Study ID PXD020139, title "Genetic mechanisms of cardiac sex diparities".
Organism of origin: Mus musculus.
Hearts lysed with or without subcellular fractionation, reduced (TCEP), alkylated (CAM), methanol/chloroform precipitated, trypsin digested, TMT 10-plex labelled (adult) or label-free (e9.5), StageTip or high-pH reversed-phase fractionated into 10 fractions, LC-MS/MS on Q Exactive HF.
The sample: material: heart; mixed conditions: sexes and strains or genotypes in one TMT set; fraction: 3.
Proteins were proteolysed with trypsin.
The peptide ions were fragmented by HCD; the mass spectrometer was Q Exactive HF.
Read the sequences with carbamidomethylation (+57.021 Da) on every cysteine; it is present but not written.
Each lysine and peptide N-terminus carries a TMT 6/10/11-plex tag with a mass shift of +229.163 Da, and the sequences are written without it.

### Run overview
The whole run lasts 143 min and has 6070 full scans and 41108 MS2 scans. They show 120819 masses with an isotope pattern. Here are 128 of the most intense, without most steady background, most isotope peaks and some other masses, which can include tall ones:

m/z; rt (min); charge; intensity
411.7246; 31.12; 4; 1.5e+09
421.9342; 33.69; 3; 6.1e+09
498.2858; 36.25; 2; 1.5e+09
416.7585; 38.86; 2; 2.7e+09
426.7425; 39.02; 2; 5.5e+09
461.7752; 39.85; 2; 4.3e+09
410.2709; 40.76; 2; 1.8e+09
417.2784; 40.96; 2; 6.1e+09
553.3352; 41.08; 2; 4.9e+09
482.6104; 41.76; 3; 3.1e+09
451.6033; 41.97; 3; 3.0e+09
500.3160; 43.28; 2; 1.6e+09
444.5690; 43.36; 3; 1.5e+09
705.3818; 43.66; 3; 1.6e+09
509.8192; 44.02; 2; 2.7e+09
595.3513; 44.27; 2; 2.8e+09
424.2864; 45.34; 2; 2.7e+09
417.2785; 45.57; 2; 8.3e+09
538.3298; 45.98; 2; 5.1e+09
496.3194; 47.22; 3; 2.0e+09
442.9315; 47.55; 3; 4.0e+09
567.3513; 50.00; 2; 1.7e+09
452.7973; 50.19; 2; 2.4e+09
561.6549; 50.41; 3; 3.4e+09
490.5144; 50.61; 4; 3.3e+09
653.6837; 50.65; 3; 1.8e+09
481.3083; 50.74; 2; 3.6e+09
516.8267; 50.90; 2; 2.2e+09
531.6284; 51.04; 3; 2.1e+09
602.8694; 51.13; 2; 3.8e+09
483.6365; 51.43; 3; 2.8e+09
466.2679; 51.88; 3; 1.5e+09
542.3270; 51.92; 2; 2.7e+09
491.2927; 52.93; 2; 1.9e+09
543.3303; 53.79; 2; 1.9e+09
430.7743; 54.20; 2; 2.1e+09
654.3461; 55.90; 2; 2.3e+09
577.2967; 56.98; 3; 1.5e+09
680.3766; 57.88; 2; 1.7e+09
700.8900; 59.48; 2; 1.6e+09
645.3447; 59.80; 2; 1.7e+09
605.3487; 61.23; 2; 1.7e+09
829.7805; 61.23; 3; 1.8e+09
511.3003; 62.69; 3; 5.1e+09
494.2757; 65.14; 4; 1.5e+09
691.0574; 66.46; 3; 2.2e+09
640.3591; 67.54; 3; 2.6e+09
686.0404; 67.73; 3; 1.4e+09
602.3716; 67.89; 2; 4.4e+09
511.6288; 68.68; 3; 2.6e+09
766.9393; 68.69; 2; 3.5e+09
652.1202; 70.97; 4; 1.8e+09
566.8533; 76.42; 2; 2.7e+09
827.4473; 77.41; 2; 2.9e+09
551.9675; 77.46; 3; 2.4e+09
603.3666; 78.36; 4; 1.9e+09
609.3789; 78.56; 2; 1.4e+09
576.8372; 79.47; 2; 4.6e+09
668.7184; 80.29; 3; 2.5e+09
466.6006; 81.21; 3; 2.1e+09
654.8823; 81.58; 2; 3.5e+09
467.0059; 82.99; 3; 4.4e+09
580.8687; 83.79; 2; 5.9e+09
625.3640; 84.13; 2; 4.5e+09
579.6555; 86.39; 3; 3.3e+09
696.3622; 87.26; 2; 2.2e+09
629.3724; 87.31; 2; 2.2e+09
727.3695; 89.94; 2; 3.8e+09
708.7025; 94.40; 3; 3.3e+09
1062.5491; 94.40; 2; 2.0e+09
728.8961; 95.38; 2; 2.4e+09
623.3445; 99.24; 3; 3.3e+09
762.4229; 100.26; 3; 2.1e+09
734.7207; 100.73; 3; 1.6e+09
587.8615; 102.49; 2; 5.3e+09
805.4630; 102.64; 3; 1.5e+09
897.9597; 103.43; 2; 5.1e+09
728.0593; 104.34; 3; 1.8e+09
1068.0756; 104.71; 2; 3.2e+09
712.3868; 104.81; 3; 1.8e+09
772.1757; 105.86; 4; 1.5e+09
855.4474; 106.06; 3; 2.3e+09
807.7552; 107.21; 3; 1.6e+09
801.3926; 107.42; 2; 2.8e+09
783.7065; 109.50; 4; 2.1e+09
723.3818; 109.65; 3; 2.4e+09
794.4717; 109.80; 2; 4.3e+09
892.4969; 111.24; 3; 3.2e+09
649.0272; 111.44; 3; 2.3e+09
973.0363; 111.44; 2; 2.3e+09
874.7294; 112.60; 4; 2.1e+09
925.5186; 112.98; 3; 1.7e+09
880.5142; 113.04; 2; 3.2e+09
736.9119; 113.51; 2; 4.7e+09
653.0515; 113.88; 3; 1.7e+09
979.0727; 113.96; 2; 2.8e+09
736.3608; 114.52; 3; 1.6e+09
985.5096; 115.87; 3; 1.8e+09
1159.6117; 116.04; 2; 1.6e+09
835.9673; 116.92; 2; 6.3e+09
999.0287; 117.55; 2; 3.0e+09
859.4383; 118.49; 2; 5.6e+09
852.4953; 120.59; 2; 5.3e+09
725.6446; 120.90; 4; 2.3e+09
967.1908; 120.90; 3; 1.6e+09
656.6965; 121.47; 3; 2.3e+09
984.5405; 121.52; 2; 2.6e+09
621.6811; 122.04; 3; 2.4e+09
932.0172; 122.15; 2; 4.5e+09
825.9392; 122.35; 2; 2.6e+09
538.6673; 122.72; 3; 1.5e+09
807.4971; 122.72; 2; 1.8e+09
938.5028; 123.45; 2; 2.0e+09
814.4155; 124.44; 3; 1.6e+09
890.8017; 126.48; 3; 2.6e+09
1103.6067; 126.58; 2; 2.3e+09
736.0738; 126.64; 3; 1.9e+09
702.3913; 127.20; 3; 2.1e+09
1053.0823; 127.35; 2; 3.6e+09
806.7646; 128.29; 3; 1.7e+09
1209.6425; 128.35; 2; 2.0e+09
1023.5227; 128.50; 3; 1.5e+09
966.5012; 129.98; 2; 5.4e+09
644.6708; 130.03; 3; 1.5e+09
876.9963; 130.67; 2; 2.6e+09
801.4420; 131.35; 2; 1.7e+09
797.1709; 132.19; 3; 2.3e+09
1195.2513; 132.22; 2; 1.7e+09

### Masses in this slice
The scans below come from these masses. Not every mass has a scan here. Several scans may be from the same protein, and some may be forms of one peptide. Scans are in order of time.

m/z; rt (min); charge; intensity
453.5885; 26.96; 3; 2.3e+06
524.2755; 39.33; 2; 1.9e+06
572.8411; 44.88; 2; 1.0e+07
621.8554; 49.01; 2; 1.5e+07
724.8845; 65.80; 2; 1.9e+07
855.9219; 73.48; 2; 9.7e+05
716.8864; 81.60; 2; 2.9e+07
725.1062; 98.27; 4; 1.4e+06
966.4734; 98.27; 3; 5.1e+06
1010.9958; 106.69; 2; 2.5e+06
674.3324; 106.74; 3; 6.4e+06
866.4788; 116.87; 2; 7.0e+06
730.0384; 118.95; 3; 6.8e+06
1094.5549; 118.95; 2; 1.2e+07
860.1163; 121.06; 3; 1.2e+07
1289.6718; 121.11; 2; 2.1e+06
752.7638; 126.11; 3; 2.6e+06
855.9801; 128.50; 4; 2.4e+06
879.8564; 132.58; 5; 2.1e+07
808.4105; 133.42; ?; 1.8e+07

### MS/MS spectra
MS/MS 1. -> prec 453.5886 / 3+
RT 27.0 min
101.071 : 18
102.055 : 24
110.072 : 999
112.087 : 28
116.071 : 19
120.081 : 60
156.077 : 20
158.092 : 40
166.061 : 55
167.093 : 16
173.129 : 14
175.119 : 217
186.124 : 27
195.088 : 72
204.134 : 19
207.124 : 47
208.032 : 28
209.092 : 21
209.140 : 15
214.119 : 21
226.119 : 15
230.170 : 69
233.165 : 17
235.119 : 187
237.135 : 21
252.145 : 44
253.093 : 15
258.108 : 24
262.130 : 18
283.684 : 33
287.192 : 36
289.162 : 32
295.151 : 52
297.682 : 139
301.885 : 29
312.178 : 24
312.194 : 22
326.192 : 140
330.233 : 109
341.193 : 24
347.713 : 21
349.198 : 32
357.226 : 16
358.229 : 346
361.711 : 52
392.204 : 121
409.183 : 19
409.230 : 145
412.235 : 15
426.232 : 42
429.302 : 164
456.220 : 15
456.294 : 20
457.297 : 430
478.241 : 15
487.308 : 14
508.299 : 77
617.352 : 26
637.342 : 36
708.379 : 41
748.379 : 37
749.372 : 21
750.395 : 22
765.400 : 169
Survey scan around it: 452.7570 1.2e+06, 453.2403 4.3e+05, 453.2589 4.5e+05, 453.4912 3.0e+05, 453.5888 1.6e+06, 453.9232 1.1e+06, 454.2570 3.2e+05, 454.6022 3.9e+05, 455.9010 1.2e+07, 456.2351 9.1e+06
Annotated peaks:
* 175.119 = y1 +R
* 312.178 = y2 +H
* 409.230 = y3 +P
* 508.299 = y4 +V
* 637.342 = y5 +E
* 708.379 = y6 +A
* 765.400 = y7 +G
* 287.192 = b1 +G
* 358.229 = b2 +A
* 457.297 = b3 +V
* 297.682 = b4 2+ +H
* 326.192 = b5 2+ +G
* 361.711 = b6 2+ +A
* 426.232 = b7 2+ +E
* 158.092 = y1-NH3
* 295.151 = y2-NH3
* 392.204 = y3-NH3
* 748.379 = y7-NH3
* 330.233 = a2
* 429.302 = a3
* 167.093 = int HG-CO
* 195.088 = int HG
* 207.124 = int PH-CO
* 209.140 = int VH-CO
* 235.119 = int PH
* 237.135 = int VH
* 258.108 = int GAE
* 102.055 = imm. E
* 110.072 = imm. H
* 112.087 = imm. R-NH3
* 230.170 = whole tag
ID: GAVHGAEVPHR
Match confidence: 99%

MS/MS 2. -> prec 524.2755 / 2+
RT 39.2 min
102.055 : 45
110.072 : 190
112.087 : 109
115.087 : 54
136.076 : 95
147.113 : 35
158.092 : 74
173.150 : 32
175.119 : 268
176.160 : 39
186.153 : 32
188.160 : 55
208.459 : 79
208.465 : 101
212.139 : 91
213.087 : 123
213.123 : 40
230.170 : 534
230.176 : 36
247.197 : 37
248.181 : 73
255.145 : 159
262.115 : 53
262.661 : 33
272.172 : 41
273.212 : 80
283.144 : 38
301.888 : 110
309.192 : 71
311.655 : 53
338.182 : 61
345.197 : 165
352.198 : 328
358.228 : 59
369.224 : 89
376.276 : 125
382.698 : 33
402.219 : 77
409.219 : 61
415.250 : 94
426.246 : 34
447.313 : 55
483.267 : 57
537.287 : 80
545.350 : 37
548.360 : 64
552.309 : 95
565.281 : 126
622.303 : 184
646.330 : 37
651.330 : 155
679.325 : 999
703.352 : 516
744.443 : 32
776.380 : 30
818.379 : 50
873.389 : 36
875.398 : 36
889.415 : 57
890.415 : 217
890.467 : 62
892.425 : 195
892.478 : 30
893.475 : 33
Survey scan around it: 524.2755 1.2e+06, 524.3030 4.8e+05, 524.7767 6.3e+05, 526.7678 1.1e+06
Annotated peaks:
* 175.119 = y1 +R
* 272.172 = y2 +P
* 369.224 = y3 +P
* 426.246 = y4 +G
* 483.267 = y5 +G
* 646.330 = y6 +Y
* 703.352 = y7 +G
* 345.197 = b1 +D
* 402.219 = b2 +G
* 565.281 = b3 +Y
* 622.303 = b4 +G
* 679.325 = b5 +G
* 776.380 = b6 +P
* 158.092 = y1-NH3
* 255.145 = y2-NH3
* 352.198 = y3-NH3
* 409.219 = y4-NH3
* 537.287 = a3
* 651.330 = a5
* 112.087 = imm. R-NH3
* 136.076 = imm. Y
* 230.170 = whole tag
ID: DGYGGPPR
Match confidence: 99%

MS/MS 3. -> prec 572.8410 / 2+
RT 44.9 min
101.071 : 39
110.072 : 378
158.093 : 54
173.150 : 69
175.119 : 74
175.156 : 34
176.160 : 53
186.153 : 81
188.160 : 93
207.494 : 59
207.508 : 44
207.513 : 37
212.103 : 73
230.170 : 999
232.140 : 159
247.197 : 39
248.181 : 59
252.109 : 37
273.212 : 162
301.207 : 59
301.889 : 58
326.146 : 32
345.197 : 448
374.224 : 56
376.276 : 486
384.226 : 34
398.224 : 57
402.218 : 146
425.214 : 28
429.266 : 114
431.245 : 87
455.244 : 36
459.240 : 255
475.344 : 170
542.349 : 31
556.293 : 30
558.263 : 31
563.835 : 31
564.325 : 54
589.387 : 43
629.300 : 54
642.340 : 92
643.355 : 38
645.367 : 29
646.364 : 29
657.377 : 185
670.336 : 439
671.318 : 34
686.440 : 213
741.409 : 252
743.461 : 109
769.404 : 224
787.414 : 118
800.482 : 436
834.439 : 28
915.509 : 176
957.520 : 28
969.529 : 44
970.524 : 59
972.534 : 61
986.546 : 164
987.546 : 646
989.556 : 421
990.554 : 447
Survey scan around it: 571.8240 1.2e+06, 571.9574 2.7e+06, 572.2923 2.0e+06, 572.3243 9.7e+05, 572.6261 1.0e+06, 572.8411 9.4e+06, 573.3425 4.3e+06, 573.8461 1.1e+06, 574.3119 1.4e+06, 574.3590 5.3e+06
Annotated peaks:
* 376.276 = y1 +K
* 475.344 = y2 +V
* 589.387 = y3 +N
* 686.440 = y4 +P
* 743.461 = y5 +G
* 800.482 = y6 +G
* 345.197 = b1 +D
* 402.218 = b2 +G
* 459.240 = b3 +G
* 556.293 = b4 +P
* 670.336 = b5 +N
* 769.404 = b6 +V
* 374.224 = a2
* 431.245 = a3
* 642.340 = a5
* 741.409 = a6
* 563.835 = precursor-H2O 2+
* 564.325 = precursor-NH3 2+
* 212.103 = int GGP
* 326.146 = int GGPN
* 230.170 = whole tag
ID: DGGPNVK
Match confidence: 99%

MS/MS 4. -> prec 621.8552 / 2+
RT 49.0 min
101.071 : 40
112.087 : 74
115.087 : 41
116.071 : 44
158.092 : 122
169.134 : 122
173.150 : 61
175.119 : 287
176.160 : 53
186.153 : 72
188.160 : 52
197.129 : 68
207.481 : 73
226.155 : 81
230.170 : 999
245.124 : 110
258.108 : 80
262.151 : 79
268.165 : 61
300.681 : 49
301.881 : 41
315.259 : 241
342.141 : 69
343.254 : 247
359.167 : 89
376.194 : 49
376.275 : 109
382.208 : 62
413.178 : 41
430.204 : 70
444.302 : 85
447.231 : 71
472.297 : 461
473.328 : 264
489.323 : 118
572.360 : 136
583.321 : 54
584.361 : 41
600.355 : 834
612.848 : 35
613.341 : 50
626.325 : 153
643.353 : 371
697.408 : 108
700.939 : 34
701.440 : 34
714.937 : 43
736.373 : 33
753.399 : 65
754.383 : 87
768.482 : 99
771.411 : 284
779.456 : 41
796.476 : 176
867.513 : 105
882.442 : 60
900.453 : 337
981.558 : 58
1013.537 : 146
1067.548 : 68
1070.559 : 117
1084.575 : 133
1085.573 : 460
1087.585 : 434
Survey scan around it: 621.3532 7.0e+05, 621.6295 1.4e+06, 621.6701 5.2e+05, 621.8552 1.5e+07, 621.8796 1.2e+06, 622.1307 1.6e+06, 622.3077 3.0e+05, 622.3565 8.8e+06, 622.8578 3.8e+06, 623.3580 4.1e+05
Annotated peaks:
* 175.119 = y1 +R
* 262.151 = y2 +S
* 376.194 = y3 +N
* 447.231 = y4 +A
* 643.353 = y6 +PV
* 771.411 = y7 +Q
* 900.453 = y8 +E
* 343.254 = b1 +I
* 472.297 = b2 +E
* 600.355 = b3 +Q
* 697.408 = b4 +P
* 796.476 = b5 +V
* 867.513 = b6 +A
* 981.558 = b7 +N
* 158.092 = y1-NH3
* 245.124 = y2-NH3
* 359.167 = y3-NH3
* 430.204 = y4-NH3
* 626.325 = y6-NH3
* 753.399 = y7-H2O
* 754.383 = y7-NH3
* 882.442 = y8-H2O
* 779.456 = b5-NH3
* 315.259 = a1
* 444.302 = a2
* 572.360 = a3
* 768.482 = a5
* 612.848 = precursor-H2O 2+
* 613.341 = precursor-NH3 2+
* 169.134 = int PV-CO
* 197.129 = int PV
* 258.108 = int EQ
* 268.165 = int PVA
* 382.208 = int PVAN
* 101.071 = imm. Q
* 112.087 = imm. R-NH3
* 230.170 = whole tag
ID: IEQPVANSR
Match confidence: 99%

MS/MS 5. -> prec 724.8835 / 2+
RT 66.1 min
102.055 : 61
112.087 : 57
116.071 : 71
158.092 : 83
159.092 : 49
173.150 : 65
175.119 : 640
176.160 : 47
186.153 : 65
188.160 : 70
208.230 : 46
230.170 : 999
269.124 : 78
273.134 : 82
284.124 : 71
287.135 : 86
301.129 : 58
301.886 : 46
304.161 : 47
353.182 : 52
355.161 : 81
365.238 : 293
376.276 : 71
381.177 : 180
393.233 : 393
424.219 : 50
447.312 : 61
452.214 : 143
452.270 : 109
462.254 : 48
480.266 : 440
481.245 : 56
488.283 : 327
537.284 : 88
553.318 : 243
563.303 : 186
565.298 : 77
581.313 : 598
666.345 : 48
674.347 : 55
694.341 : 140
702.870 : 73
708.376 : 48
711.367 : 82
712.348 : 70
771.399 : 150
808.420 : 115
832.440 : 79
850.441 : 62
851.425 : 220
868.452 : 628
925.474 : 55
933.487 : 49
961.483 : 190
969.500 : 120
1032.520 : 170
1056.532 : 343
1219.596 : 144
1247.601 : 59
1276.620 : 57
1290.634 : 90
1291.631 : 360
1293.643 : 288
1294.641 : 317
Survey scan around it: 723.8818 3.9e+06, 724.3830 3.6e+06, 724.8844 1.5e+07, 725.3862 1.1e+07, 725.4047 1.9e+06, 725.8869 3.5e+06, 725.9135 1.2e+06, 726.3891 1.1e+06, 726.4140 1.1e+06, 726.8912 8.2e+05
Annotated peaks:
* 175.119 = y1 +R
* 304.161 = y2 +E
* 488.283 = y4 +AL
* 674.347 = y6 +GE
* 771.399 = y7 +P
* 868.452 = y8 +P
* 969.500 = y9 +T
* 1056.532 = y10 +S
* 393.233 = b1 +Y
* 480.266 = b2 +S
* 581.313 = b3 +T
* 832.440 = b6 +PPG
* 961.483 = b7 +E
* 1032.520 = b8 +A
* 158.092 = y1-NH3
* 287.135 = y2-NH3
* 850.441 = y8-H2O
* 851.425 = y8-NH3
* 462.254 = b2-H2O
* 563.303 = b3-H2O
* 365.238 = a1
* 452.270 = a2
* 553.318 = a3
* 933.487 = a7
* 284.124 = int PGE
* 353.182 = int TPPG
* 355.161 = int PGEA
* 381.177 = int PPGE
* 452.214 = int PPGEA
* 565.298 = int PPGEAL
* 102.055 = imm. E
* 112.087 = imm. R-NH3
* 230.170 = whole tag
ID: YSTPPGEALER
Match confidence: 99%

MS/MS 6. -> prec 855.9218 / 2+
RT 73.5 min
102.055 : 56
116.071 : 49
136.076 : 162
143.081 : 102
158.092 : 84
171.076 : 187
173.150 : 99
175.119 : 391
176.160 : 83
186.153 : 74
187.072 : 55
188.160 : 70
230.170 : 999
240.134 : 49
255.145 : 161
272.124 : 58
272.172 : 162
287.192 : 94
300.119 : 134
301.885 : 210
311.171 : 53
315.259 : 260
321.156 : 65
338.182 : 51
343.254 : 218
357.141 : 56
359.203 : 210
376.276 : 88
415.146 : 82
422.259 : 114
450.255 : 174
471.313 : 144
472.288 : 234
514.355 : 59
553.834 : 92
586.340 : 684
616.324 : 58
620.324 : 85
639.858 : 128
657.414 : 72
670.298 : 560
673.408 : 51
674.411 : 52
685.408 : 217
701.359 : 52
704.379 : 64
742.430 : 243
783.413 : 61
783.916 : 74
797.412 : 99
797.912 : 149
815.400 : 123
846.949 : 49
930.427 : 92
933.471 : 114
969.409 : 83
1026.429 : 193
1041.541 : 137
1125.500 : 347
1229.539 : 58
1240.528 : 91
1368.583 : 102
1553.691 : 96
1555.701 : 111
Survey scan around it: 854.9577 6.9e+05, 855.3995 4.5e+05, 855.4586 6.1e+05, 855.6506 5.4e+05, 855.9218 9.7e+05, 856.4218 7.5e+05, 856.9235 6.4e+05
Annotated peaks:
* 175.119 = y1 +R
* 338.182 = y2 +Y
* 670.298 = y5 +CAT
* 969.409 = y8 +PSD
* 1026.429 = y9 +G
* 1125.500 = y10 +V
* 1240.528 = y11 +D
* 1368.583 = y12 +Q
* 343.254 = b1 +I
* 471.313 = b2 +Q
* 586.340 = b3 +D
* 685.408 = b4 +V
* 742.430 = b5 +G
* 1041.541 = b8 +PSD
* 158.092 = y1-NH3
* 321.156 = y2-NH3
* 315.259 = a1
* 657.414 = a4
* 272.124 = int DVG
* 300.119 = int PSD
* 357.141 = int GPSD
* 136.076 = imm. Y
* 230.170 = whole tag
ID: IQDVGPSDCATYR
Match confidence: 99%

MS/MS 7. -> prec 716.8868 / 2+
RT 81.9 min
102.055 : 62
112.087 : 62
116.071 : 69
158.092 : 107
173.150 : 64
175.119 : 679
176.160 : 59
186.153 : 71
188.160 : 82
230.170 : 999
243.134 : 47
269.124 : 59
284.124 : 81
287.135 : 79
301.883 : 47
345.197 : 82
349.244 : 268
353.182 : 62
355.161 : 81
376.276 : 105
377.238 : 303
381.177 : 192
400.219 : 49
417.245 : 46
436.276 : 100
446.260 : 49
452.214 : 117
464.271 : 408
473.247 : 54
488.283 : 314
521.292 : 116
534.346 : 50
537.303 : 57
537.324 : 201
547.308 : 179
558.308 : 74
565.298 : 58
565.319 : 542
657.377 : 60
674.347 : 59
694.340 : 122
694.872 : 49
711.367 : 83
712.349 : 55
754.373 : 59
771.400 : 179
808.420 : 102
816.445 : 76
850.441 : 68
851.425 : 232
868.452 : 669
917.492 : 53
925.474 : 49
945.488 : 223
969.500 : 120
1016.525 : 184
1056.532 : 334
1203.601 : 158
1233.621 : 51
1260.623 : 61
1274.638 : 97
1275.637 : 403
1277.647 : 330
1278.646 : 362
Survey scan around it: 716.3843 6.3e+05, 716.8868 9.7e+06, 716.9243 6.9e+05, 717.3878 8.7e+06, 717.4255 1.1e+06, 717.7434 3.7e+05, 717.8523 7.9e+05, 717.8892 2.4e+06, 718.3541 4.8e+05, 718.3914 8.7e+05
Annotated peaks:
* 175.119 = y1 +R
* 417.245 = y3 +LE
* 488.283 = y4 +A
* 674.347 = y6 +GE
* 771.400 = y7 +P
* 868.452 = y8 +P
* 969.500 = y9 +T
* 1056.532 = y10 +S
* 377.238 = b1 +F
* 464.271 = b2 +S
* 565.319 = b3 +T
* 816.445 = b6 +PPG
* 945.488 = b7 +E
* 1016.525 = b8 +A
* 158.092 = y1-NH3
* 287.135 = y2-NH3
* 400.219 = y3-NH3
* 754.373 = y7-NH3
* 850.441 = y8-H2O
* 851.425 = y8-NH3
* 446.260 = b2-H2O
* 547.308 = b3-H2O
* 349.244 = a1
* 436.276 = a2
* 537.324 = a3
* 917.492 = a7
* 243.134 = int LE
* 284.124 = int PGE
* 353.182 = int TPPG
* 355.161 = int PGEA
* 381.177 = int PPGE
* 452.214 = int PPGEA
* 565.298 = int PPGEAL
* 102.055 = imm. E
* 112.087 = imm. R-NH3
* 230.170 = whole tag
ID: FSTPPGEALER
Match confidence: 99%

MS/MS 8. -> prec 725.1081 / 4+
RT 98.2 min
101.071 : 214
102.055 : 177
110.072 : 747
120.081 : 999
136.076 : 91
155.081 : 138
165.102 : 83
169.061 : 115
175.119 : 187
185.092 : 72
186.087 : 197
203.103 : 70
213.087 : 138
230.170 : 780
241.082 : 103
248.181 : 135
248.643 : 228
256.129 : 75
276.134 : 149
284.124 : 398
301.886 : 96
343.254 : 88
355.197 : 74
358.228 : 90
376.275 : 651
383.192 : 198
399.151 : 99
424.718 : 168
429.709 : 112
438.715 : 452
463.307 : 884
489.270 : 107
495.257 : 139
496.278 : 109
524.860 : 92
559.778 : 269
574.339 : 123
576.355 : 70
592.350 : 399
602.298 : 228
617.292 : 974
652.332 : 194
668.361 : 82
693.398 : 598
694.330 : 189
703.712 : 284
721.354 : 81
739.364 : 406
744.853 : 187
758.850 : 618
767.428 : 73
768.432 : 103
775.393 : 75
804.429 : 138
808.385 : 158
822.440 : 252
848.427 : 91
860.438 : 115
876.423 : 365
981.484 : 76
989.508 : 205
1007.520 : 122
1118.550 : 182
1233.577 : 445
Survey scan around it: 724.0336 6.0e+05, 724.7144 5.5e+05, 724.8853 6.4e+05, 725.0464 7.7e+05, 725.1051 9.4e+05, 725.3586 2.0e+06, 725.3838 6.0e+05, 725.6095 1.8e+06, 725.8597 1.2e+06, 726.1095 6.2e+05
Annotated peaks:
* 376.275 = y1 +K
* 463.307 = y2 +S
* 592.350 = y3 +E
* 693.398 = y4 +T
* 822.440 = y5 +E
* 1007.520 = y7 +GQ
* 358.228 = b1 +Q
* 489.270 = b2 +M
* 652.332 = b3 +Y
* 739.364 = b4 +S
* 876.423 = b5 +H
* 438.715 = b5 2+
* 989.508 = b6 +I
* 495.257 = b6 2+
* 1118.550 = b7 +E
* 559.778 = b7 2+
* 1233.577 = b8 +D
* 617.292 = b8 2+
* 694.330 = b10 2+ +PG
* 758.850 = b11 2+ +E
* 808.385 = b12 2+ +V
* 574.339 = y3-H2O
* 804.429 = y5-H2O
* 775.393 = y12-H2O 2+
* 721.354 = b4-H2O
* 429.709 = b5-H2O 2+
* 848.427 = a5
* 155.081 = int PG
* 185.092 = int DP-CO
* 186.087 = int QG
* 213.087 = int DP
* 276.134 = int FQ
* 284.124 = int PGE
* 383.192 = int PGEV
* 399.151 = int EDPG
* 101.071 = imm. Q
* 102.055 = imm. E
* 110.072 = imm. H
* 120.081 = imm. F
* 136.076 = imm. Y
* 230.170 = whole tag
ID: QMYSHIEDPGEVFQGQETESK
Match confidence: 99%

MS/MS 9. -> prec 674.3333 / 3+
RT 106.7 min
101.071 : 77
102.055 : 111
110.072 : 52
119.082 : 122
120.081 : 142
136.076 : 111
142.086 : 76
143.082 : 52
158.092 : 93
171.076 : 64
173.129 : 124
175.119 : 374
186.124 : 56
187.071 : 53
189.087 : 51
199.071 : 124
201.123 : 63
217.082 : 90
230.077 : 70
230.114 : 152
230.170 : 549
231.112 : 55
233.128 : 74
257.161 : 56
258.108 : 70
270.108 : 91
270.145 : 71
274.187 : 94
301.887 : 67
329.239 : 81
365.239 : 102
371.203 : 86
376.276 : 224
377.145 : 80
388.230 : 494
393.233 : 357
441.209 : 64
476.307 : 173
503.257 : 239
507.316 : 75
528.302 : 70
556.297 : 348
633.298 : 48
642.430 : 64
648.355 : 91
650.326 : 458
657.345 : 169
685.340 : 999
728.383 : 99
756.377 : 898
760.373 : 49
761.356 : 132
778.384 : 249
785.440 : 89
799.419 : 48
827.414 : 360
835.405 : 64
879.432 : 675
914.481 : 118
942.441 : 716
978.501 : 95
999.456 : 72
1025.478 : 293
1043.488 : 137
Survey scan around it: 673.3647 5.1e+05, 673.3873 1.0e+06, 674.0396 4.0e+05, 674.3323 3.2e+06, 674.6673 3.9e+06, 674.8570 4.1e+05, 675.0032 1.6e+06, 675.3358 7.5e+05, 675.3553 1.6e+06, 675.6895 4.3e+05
Annotated peaks:
* 175.119 = y1 +R
* 274.187 = y2 +V
* 388.230 = y3 +N
* 503.257 = y4 +D
* 650.326 = y5 +F
* 778.384 = y6 +Q
* 879.432 = y7 +T
* 978.501 = y8 +V
* 393.233 = b1 +Y
* 556.297 = b2 +Y
* 685.340 = b3 +E
* 756.377 = b4 +A
* 827.414 = b5 +A
* 942.441 = b6 +D
* 1043.488 = b7 +T
* 158.092 = y1-NH3
* 257.161 = y2-NH3
* 371.203 = y3-NH3
* 760.373 = y6-H2O
* 761.356 = y6-NH3
* 1025.478 = b7-H2O
* 365.239 = a1
* 528.302 = a2
* 657.345 = a3
* 728.383 = a4
* 799.419 = a5
* 143.082 = int AA
* 173.129 = int TV-CO
* 187.071 = int AD
* 189.087 = int DT-CO
* 199.071 = int DT-H2O
* 201.123 = int TV
* 217.082 = int DT
* 230.077 = int DN
* 230.114 = int TQ
* 258.108 = int AAD
* 377.145 = int FDN
* 101.071 = imm. Q
* 102.055 = imm. E
* 120.081 = imm. F
* 136.076 = imm. Y
* 230.170 = whole tag
ID: YYEAADTVTQFDNVR
Match confidence: 99%

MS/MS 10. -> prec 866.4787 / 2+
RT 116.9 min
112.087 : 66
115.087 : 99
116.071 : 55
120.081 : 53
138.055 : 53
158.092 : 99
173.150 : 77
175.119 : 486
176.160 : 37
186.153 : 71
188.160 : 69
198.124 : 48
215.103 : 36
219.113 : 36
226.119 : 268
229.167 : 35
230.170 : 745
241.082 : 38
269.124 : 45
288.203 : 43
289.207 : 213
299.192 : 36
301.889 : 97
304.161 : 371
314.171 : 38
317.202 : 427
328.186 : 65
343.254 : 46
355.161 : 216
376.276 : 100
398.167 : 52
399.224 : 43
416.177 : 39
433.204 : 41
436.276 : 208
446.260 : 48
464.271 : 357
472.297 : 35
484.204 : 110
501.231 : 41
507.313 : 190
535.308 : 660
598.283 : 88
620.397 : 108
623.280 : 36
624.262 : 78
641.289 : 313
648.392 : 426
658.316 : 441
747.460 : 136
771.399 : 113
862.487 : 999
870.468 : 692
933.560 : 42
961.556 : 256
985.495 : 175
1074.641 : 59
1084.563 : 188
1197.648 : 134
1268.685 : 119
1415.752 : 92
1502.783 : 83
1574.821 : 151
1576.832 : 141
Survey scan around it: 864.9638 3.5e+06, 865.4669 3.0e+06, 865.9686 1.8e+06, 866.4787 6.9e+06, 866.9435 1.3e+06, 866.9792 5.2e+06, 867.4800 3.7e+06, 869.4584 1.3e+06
Annotated peaks:
* 175.119 = y1 +R
* 304.161 = y2 +E
* 433.204 = y3 +E
* 658.316 = y5 +PQ
* 771.399 = y6 +I
* 870.468 = y7 +V
* 985.495 = y8 +D
* 1084.563 = y9 +V
* 1197.648 = y10 +I
* 1268.685 = y11 +A
* 1415.752 = y12 +F
* 317.202 = b1 +S
* 464.271 = b2 +F
* 535.308 = b3 +A
* 648.392 = b4 +I
* 747.460 = b5 +V
* 862.487 = b6 +D
* 961.556 = b7 +V
* 1074.641 = b8 +I
* 158.092 = y1-NH3
* 416.177 = y3-NH3
* 641.289 = y5-NH3
* 446.260 = b2-H2O
* 289.207 = a1
* 436.276 = a2
* 507.313 = a3
* 620.397 = a4
* 933.560 = a7
* 198.124 = int PQ-CO
* 215.103 = int VD
* 219.113 = int FA
* 226.119 = int PQ
* 314.171 = int VDV
* 328.186 = int IVD
* 355.161 = int PQE
* 399.224 = int AIVD
* 484.204 = int PQEE
* 112.087 = imm. R-NH3
* 120.081 = imm. F
* 230.170 = whole tag
ID: SFAIVDVIPQEER
Match confidence: 99%

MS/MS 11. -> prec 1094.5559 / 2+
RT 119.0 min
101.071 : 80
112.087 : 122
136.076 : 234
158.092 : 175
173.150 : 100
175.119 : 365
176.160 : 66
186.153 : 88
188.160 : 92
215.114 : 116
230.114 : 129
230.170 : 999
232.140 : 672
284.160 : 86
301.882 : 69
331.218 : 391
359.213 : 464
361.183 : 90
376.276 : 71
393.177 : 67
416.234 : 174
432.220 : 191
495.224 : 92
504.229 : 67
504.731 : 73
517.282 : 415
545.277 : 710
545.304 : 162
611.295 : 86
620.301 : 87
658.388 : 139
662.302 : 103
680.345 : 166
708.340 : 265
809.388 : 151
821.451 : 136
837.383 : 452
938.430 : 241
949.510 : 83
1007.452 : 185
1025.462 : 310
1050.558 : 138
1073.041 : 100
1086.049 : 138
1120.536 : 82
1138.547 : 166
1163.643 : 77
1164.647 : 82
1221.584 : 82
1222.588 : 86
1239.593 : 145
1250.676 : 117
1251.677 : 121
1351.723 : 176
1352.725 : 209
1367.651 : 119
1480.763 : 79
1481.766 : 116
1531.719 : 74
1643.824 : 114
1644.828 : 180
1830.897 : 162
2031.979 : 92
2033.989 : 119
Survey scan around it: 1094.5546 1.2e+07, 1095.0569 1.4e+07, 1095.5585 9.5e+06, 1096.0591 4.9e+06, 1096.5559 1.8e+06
Annotated peaks:
* 175.119 = y1 +R
* 232.140 = y2 +G
* 361.183 = y3 +E
* 432.220 = y4 +A
* 545.304 = y5 +L
* 658.388 = y6 +L
* 821.451 = y7 +Y
* 949.510 = y8 +Q
* 1050.558 = y9 +T
* 1163.643 = y10 +L
* 1250.676 = y11 +S
* 1351.723 = y12 +T
* 1480.763 = y13 +E
* 359.213 = b1 +E
* 416.234 = b2 +G
* 545.277 = b3 +E
* 708.340 = b4 +Y
* 837.383 = b5 +E
* 938.430 = b6 +T
* 1025.462 = b7 +S
* 1138.547 = b8 +L
* 1239.593 = b9 +T
* 1367.651 = b10 +Q
* 158.092 = y1-NH3
* 215.114 = y2-NH3
* 1007.452 = b7-H2O
* 1120.536 = b8-H2O
* 1221.584 = b9-H2O
* 331.218 = a1
* 517.282 = a3
* 680.345 = a4
* 809.388 = a5
* 230.114 = int TQ
* 393.177 = int TQY
* 101.071 = imm. Q
* 112.087 = imm. R-NH3
* 136.076 = imm. Y
* 230.170 = whole tag
* 1164.647 = y10 M+1
* 1222.588 = b9-H2O M+1
* 1251.677 = y11 M+1
* 1352.725 = y12 M+1
* 1481.766 = y13 M+1
ID: EGEYETSLTQYLLAEGR
Match confidence: 99%

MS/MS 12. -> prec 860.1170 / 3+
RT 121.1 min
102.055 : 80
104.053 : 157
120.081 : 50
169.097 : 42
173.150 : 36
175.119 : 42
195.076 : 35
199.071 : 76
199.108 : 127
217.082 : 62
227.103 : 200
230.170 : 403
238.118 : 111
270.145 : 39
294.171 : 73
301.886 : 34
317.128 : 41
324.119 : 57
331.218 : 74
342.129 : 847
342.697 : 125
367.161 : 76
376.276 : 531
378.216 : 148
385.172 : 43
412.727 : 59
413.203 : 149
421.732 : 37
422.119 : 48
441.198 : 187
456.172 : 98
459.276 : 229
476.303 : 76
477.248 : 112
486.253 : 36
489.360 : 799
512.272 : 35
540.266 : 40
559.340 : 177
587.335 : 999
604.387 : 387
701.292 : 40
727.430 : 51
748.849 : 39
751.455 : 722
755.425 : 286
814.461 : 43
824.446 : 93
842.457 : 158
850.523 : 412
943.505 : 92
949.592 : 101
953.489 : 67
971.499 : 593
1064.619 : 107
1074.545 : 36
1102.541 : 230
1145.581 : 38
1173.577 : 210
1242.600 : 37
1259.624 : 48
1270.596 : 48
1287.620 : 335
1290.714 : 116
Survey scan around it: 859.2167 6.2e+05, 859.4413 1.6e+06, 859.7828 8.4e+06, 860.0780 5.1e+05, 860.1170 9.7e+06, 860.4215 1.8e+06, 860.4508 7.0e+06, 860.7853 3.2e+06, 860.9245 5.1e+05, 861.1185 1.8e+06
Annotated peaks:
* 376.276 = y1 +K
* 489.360 = y2 +L
* 604.387 = y3 +D
* 751.455 = y4 +F
* 850.523 = y5 +V
* 949.592 = y6 +V
* 1064.619 = y7 +D
* 1290.714 = y9 +PE
* 331.218 = b1 +T
* 459.276 = b2 +Q
* 587.335 = b3 +Q
* 755.425 = b5 +PA
* 842.457 = b6 +S
* 971.499 = b7 +E
* 1102.541 = b8 +M
* 1173.577 = b9 +A
* 1287.620 = b10 +N
* 824.446 = b6-H2O
* 953.489 = b7-H2O
* 1270.596 = b10-NH3
* 559.340 = a3
* 727.430 = a5
* 814.461 = a6
* 943.505 = a7
* 1074.545 = a8
* 1145.581 = a9
* 1259.624 = a10
* 169.097 = int PA
* 199.071 = int SE-H2O
* 199.108 = int PE-CO
* 217.082 = int SE
* 227.103 = int PE
* 317.128 = int MAN
* 324.119 = int PED-H2O
* 342.129 = int PED
* 385.172 = int PASE
* 441.198 = int PEDV
* 456.172 = int NPED
* 540.266 = int PEDVV
* 102.055 = imm. E
* 104.053 = imm. M
* 120.081 = imm. F
* 230.170 = whole tag
ID: TQQPASEMANPEDVVFDLK isolated at M+1
Match confidence: 99%

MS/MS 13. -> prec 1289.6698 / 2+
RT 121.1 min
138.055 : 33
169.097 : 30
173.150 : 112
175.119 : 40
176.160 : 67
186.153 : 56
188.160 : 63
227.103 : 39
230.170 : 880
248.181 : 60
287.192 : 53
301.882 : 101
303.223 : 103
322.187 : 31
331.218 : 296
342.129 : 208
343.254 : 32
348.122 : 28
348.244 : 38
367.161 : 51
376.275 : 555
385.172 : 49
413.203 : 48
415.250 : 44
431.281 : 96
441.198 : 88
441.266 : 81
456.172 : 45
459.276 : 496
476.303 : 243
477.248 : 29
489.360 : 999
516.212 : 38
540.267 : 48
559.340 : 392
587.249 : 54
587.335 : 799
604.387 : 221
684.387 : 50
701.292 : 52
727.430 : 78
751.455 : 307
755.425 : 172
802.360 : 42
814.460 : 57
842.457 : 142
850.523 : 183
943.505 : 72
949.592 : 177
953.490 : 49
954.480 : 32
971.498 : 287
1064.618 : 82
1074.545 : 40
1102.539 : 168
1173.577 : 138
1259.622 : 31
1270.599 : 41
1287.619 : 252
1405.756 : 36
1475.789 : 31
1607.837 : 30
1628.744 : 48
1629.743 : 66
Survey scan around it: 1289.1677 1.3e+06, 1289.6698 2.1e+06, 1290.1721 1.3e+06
Annotated peaks:
* 376.275 = y1 +K
* 489.360 = y2 +L
* 604.387 = y3 +D
* 751.455 = y4 +F
* 850.523 = y5 +V
* 949.592 = y6 +V
* 1064.618 = y7 +D
* 1475.789 = y11
* 331.218 = b1 +T
* 459.276 = b2 +Q
* 587.335 = b3 +Q
* 684.387 = b4 +P
* 755.425 = b5 +A
* 842.457 = b6 +S
* 971.498 = b7 +E
* 1102.539 = b8 +M
* 1173.577 = b9 +A
* 1287.619 = b10 +N
* 1628.744 = b13 +PED
* 441.266 = b2-H2O
* 953.490 = b7-H2O
* 954.480 = b7-NH3
* 1270.599 = b10-NH3
* 303.223 = a1
* 431.281 = a2
* 559.340 = a3
* 727.430 = a5
* 814.460 = a6
* 943.505 = a7
* 1074.545 = a8
* 1259.622 = a10
* 169.097 = int PA
* 227.103 = int PE
* 342.129 = int PED
* 348.122 = int SEM
* 385.172 = int PASE
* 441.198 = int PEDV
* 456.172 = int NPED
* 516.212 = int PASEM
* 540.267 = int PEDVV
* 587.249 = int PASEMA
* 230.170 = whole tag
* 1629.743 = b13 M+1
ID: TQQPASEMANPEDVVFDLK isolated at M+1
Match confidence: 99%

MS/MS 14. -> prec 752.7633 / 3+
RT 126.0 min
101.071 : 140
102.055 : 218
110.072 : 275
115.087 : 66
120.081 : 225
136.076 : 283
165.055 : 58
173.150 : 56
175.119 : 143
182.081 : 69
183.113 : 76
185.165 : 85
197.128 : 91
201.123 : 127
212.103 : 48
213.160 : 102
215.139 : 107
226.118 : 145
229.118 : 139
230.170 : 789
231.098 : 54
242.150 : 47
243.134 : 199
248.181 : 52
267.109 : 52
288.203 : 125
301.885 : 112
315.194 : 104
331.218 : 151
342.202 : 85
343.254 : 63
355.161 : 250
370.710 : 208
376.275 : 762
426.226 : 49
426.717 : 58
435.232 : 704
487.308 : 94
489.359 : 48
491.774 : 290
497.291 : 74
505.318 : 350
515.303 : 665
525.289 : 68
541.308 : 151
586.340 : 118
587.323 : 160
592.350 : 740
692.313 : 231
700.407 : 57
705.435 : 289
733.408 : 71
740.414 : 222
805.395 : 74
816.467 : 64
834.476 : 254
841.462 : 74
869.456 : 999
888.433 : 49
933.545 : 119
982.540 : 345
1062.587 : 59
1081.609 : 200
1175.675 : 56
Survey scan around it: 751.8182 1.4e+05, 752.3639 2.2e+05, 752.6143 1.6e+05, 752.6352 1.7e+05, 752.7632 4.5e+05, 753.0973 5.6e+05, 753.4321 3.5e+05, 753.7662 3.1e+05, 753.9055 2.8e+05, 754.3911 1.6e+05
Annotated peaks:
* 376.275 = y1 +K
* 505.318 = y2 +E
* 592.350 = y3 +S
* 705.435 = y4 +L
* 834.476 = y5 +E
* 933.545 = y6 +V
* 1062.587 = y7 +E
* 1175.675 = y8 +L
* 331.218 = b1 +T
* 515.303 = b3 +PS
* 740.414 = b5 +PQ
* 869.456 = b6 +E
* 982.540 = b7 +I
* 1081.609 = b8 +V
* 816.467 = y5-H2O
* 497.291 = b3-H2O
* 487.308 = a3
* 841.462 = a6
* 183.113 = int LS-H2O
* 185.165 = int IV-CO
* 201.123 = int LS
* 213.160 = int IV
* 215.139 = int EI-CO
* 226.118 = int PQ
* 229.118 = int EV
* 243.134 = int EI
* 342.202 = int EIV
* 355.161 = int PQE
* 101.071 = imm. Q
* 102.055 = imm. E
* 230.170 = whole tag
ID: TPSPQEIVLEVELSEK
Match confidence: 99%

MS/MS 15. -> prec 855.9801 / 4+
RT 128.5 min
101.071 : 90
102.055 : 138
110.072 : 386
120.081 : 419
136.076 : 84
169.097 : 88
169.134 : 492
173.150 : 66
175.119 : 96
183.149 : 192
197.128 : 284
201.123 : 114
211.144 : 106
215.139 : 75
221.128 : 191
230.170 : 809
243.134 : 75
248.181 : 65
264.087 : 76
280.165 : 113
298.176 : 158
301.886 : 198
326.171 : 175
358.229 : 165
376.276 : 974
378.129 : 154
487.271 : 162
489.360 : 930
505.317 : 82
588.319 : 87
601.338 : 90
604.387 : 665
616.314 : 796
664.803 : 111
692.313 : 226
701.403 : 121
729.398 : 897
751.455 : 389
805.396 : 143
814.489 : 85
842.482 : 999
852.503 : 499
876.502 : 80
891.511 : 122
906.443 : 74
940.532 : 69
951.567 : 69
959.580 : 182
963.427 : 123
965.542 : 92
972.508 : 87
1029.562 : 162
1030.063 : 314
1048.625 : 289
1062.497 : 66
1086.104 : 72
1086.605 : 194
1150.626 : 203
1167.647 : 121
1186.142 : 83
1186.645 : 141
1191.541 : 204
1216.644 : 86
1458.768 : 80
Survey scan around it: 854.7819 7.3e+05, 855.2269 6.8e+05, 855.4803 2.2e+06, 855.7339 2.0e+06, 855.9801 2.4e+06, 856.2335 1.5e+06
Annotated peaks:
* 376.276 = y1 +K
* 489.360 = y2 +L
* 604.387 = y3 +D
* 751.455 = y4 +F
* 852.503 = y5 +T
* 951.567 = y6 +V
* 1048.625 = y7 +P
* 358.229 = b1 +Q
* 487.271 = b2 +E
* 616.314 = b3 +E
* 729.398 = b4 +I
* 842.482 = b5 +L
* 1167.647 = b8 +PLD
* 891.511 = b11 2+ +QEK
* 1029.562 = b13 2+ +FE
* 1086.104 = b14 2+ +L
* 1150.626 = b15 2+ +E
* 1186.142 = b16 2+ +A
* 588.319 = a3
* 701.403 = a4
* 814.489 = a5
* 169.097 = int AP
* 169.134 = int PV-CO
* 183.149 = int LP-CO
* 197.128 = int PV
* 201.123 = int VT
* 211.144 = int LP
* 215.139 = int EI-CO
* 243.134 = int EI
* 280.165 = int PVT-H2O
* 298.176 = int PVT
* 326.171 = int PLD
* 940.532 = int PLDQEK
* 101.071 = imm. Q
* 102.055 = imm. E
* 120.081 = imm. F
* 230.170 = whole tag
* 1030.063 = b13 2+ M+1
* 1086.605 = b14 2+ M+1
* 1186.645 = b16 2+ M+1
ID: QEEILPLDQEKFELEAPVTFDLK isolated at M+2
Match confidence: 99%

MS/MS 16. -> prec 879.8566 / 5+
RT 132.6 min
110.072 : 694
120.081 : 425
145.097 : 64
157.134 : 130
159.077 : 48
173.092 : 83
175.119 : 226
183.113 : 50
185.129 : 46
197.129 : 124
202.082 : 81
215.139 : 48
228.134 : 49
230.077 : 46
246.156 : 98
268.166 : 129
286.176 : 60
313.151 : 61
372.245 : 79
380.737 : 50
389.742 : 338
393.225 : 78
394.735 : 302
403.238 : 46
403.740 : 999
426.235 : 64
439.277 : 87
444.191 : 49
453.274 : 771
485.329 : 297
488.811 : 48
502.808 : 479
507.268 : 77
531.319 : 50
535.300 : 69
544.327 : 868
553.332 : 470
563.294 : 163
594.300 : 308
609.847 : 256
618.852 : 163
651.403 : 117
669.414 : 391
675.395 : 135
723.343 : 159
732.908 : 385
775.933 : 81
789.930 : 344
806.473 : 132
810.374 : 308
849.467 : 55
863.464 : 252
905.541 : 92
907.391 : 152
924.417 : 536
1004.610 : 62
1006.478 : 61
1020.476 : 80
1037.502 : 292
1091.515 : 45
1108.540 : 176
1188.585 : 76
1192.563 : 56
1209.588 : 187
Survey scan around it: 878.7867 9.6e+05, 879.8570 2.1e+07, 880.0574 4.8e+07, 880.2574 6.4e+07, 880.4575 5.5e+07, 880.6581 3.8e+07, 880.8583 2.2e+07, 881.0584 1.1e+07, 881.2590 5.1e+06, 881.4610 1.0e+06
Annotated peaks:
* 175.119 = y1 +R
* 246.156 = y2 +A
* 393.225 = y3 +F
* 507.268 = y4 +N
* 594.300 = y5 +S
* 723.343 = y6 +E
* 810.374 = y7 +S
* 924.417 = y8 +N
* 1037.502 = y9 +L
* 1108.540 = y10 +A
* 1209.588 = y11 +T
* 372.245 = b2 +AA
* 485.329 = b3 +L
* 669.414 = b5 +PS
* 806.473 = b6 +H
* 403.740 = b6 2+
* 905.541 = b7 +V
* 453.274 = b7 2+
* 1004.610 = b8 +V
* 502.808 = b8 2+
* 553.332 = b9 2+ +T
* 618.852 = b10 2+ +M
* 675.395 = b11 2+ +L
* 732.908 = b12 2+ +D
* 789.930 = b13 2+ +N
* 863.464 = b14 2+ +F
* 907.391 = y8-NH3
* 1020.476 = y9-NH3
* 1091.515 = y10-NH3
* 1192.563 = y11-NH3
* 651.403 = b5-H2O
* 394.735 = b6-H2O 2+
* 544.327 = b9-H2O 2+
* 609.847 = b10-H2O 2+
* 145.097 = int TA-CO
* 157.134 = int AL-CO
* 159.077 = int SA
* 173.092 = int TA
* 185.129 = int AL
* 197.129 = int IT-H2O
* 202.082 = int NS
* 215.139 = int IT
* 228.134 = int NL
* 230.077 = int DN
* 268.166 = int AIT-H2O
* 286.176 = int AIT
* 313.151 = int PTN
* 426.235 = int PTNL
* 444.191 = int PMSQ
* 563.294 = int PTNLH
* 110.072 = imm. H
* 120.081 = imm. F
ID: AALPSHVVTMLDNFPTNLHPMSQLSAAITALNSESNFAR
Match confidence: 99%

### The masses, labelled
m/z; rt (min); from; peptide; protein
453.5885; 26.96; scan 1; GAVHGAEVPHR; Ttn
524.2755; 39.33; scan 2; DGYGGPPR; Rbmx
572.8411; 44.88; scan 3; DGGPNVK; Smarcc2
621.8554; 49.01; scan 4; IEQPVANSR; Ttn
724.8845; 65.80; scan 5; YSTPPGEALER; Ttn (or a close relative)
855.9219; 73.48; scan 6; IQDVGPSDCATYR; Ttn (or a close relative)
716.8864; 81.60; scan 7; FSTPPGEALER; Ttn
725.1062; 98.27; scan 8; QMYSHIEDPGEVFQGQETESK; Ttn
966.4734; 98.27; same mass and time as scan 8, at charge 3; QMYSHIEDPGEVFQGQETESK; Ttn
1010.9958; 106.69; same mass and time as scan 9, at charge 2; YYEAADTVTQFDNVR; Smarcc2
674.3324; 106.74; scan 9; YYEAADTVTQFDNVR; Smarcc2
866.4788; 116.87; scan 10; SFAIVDVIPQEER; Ttn (or a close relative)
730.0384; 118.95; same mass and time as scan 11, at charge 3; EGEYETSLTQYLLAEGR; Ttn
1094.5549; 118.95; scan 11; EGEYETSLTQYLLAEGR; Ttn
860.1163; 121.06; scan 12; TQQPASEMANPEDVVFDLK isolated at M+1; Ttn
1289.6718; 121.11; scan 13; TQQPASEMANPEDVVFDLK isolated at M+1; Ttn
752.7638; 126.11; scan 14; TPSPQEIVLEVELSEK; Ttn (or a close relative)
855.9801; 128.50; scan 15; QEEILPLDQEKFELEAPVTFDLK isolated at M+2; Ttn
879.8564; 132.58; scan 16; AALPSHVVTMLDNFPTNLHPMSQLSAAITALNSESNFAR; Cs
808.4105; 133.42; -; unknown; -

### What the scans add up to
- Scans 1, 4, 5, 6, 7, 8, 10, 11, 12, 13, 14 and 15: 11 peptides of Isoform 3 of Titin (Ttn, A2ASS6-3). These scans cover residues 4501-4523, 4551-4590, 4707-4717, 4790-4806, 4905-4913, 4944-4954, 4977-4987, 5170-5182, 5208-5223 and 5344-5356 of its 5508 residues. 4 of the peptides could also come from a close relative.
- Scans 3 and 9: 2 peptides of SWI/SNF complex subunit SMARCC2 (Smarcc2, Q6PDG5). These scans cover residues 7-28 of its 1213 residues.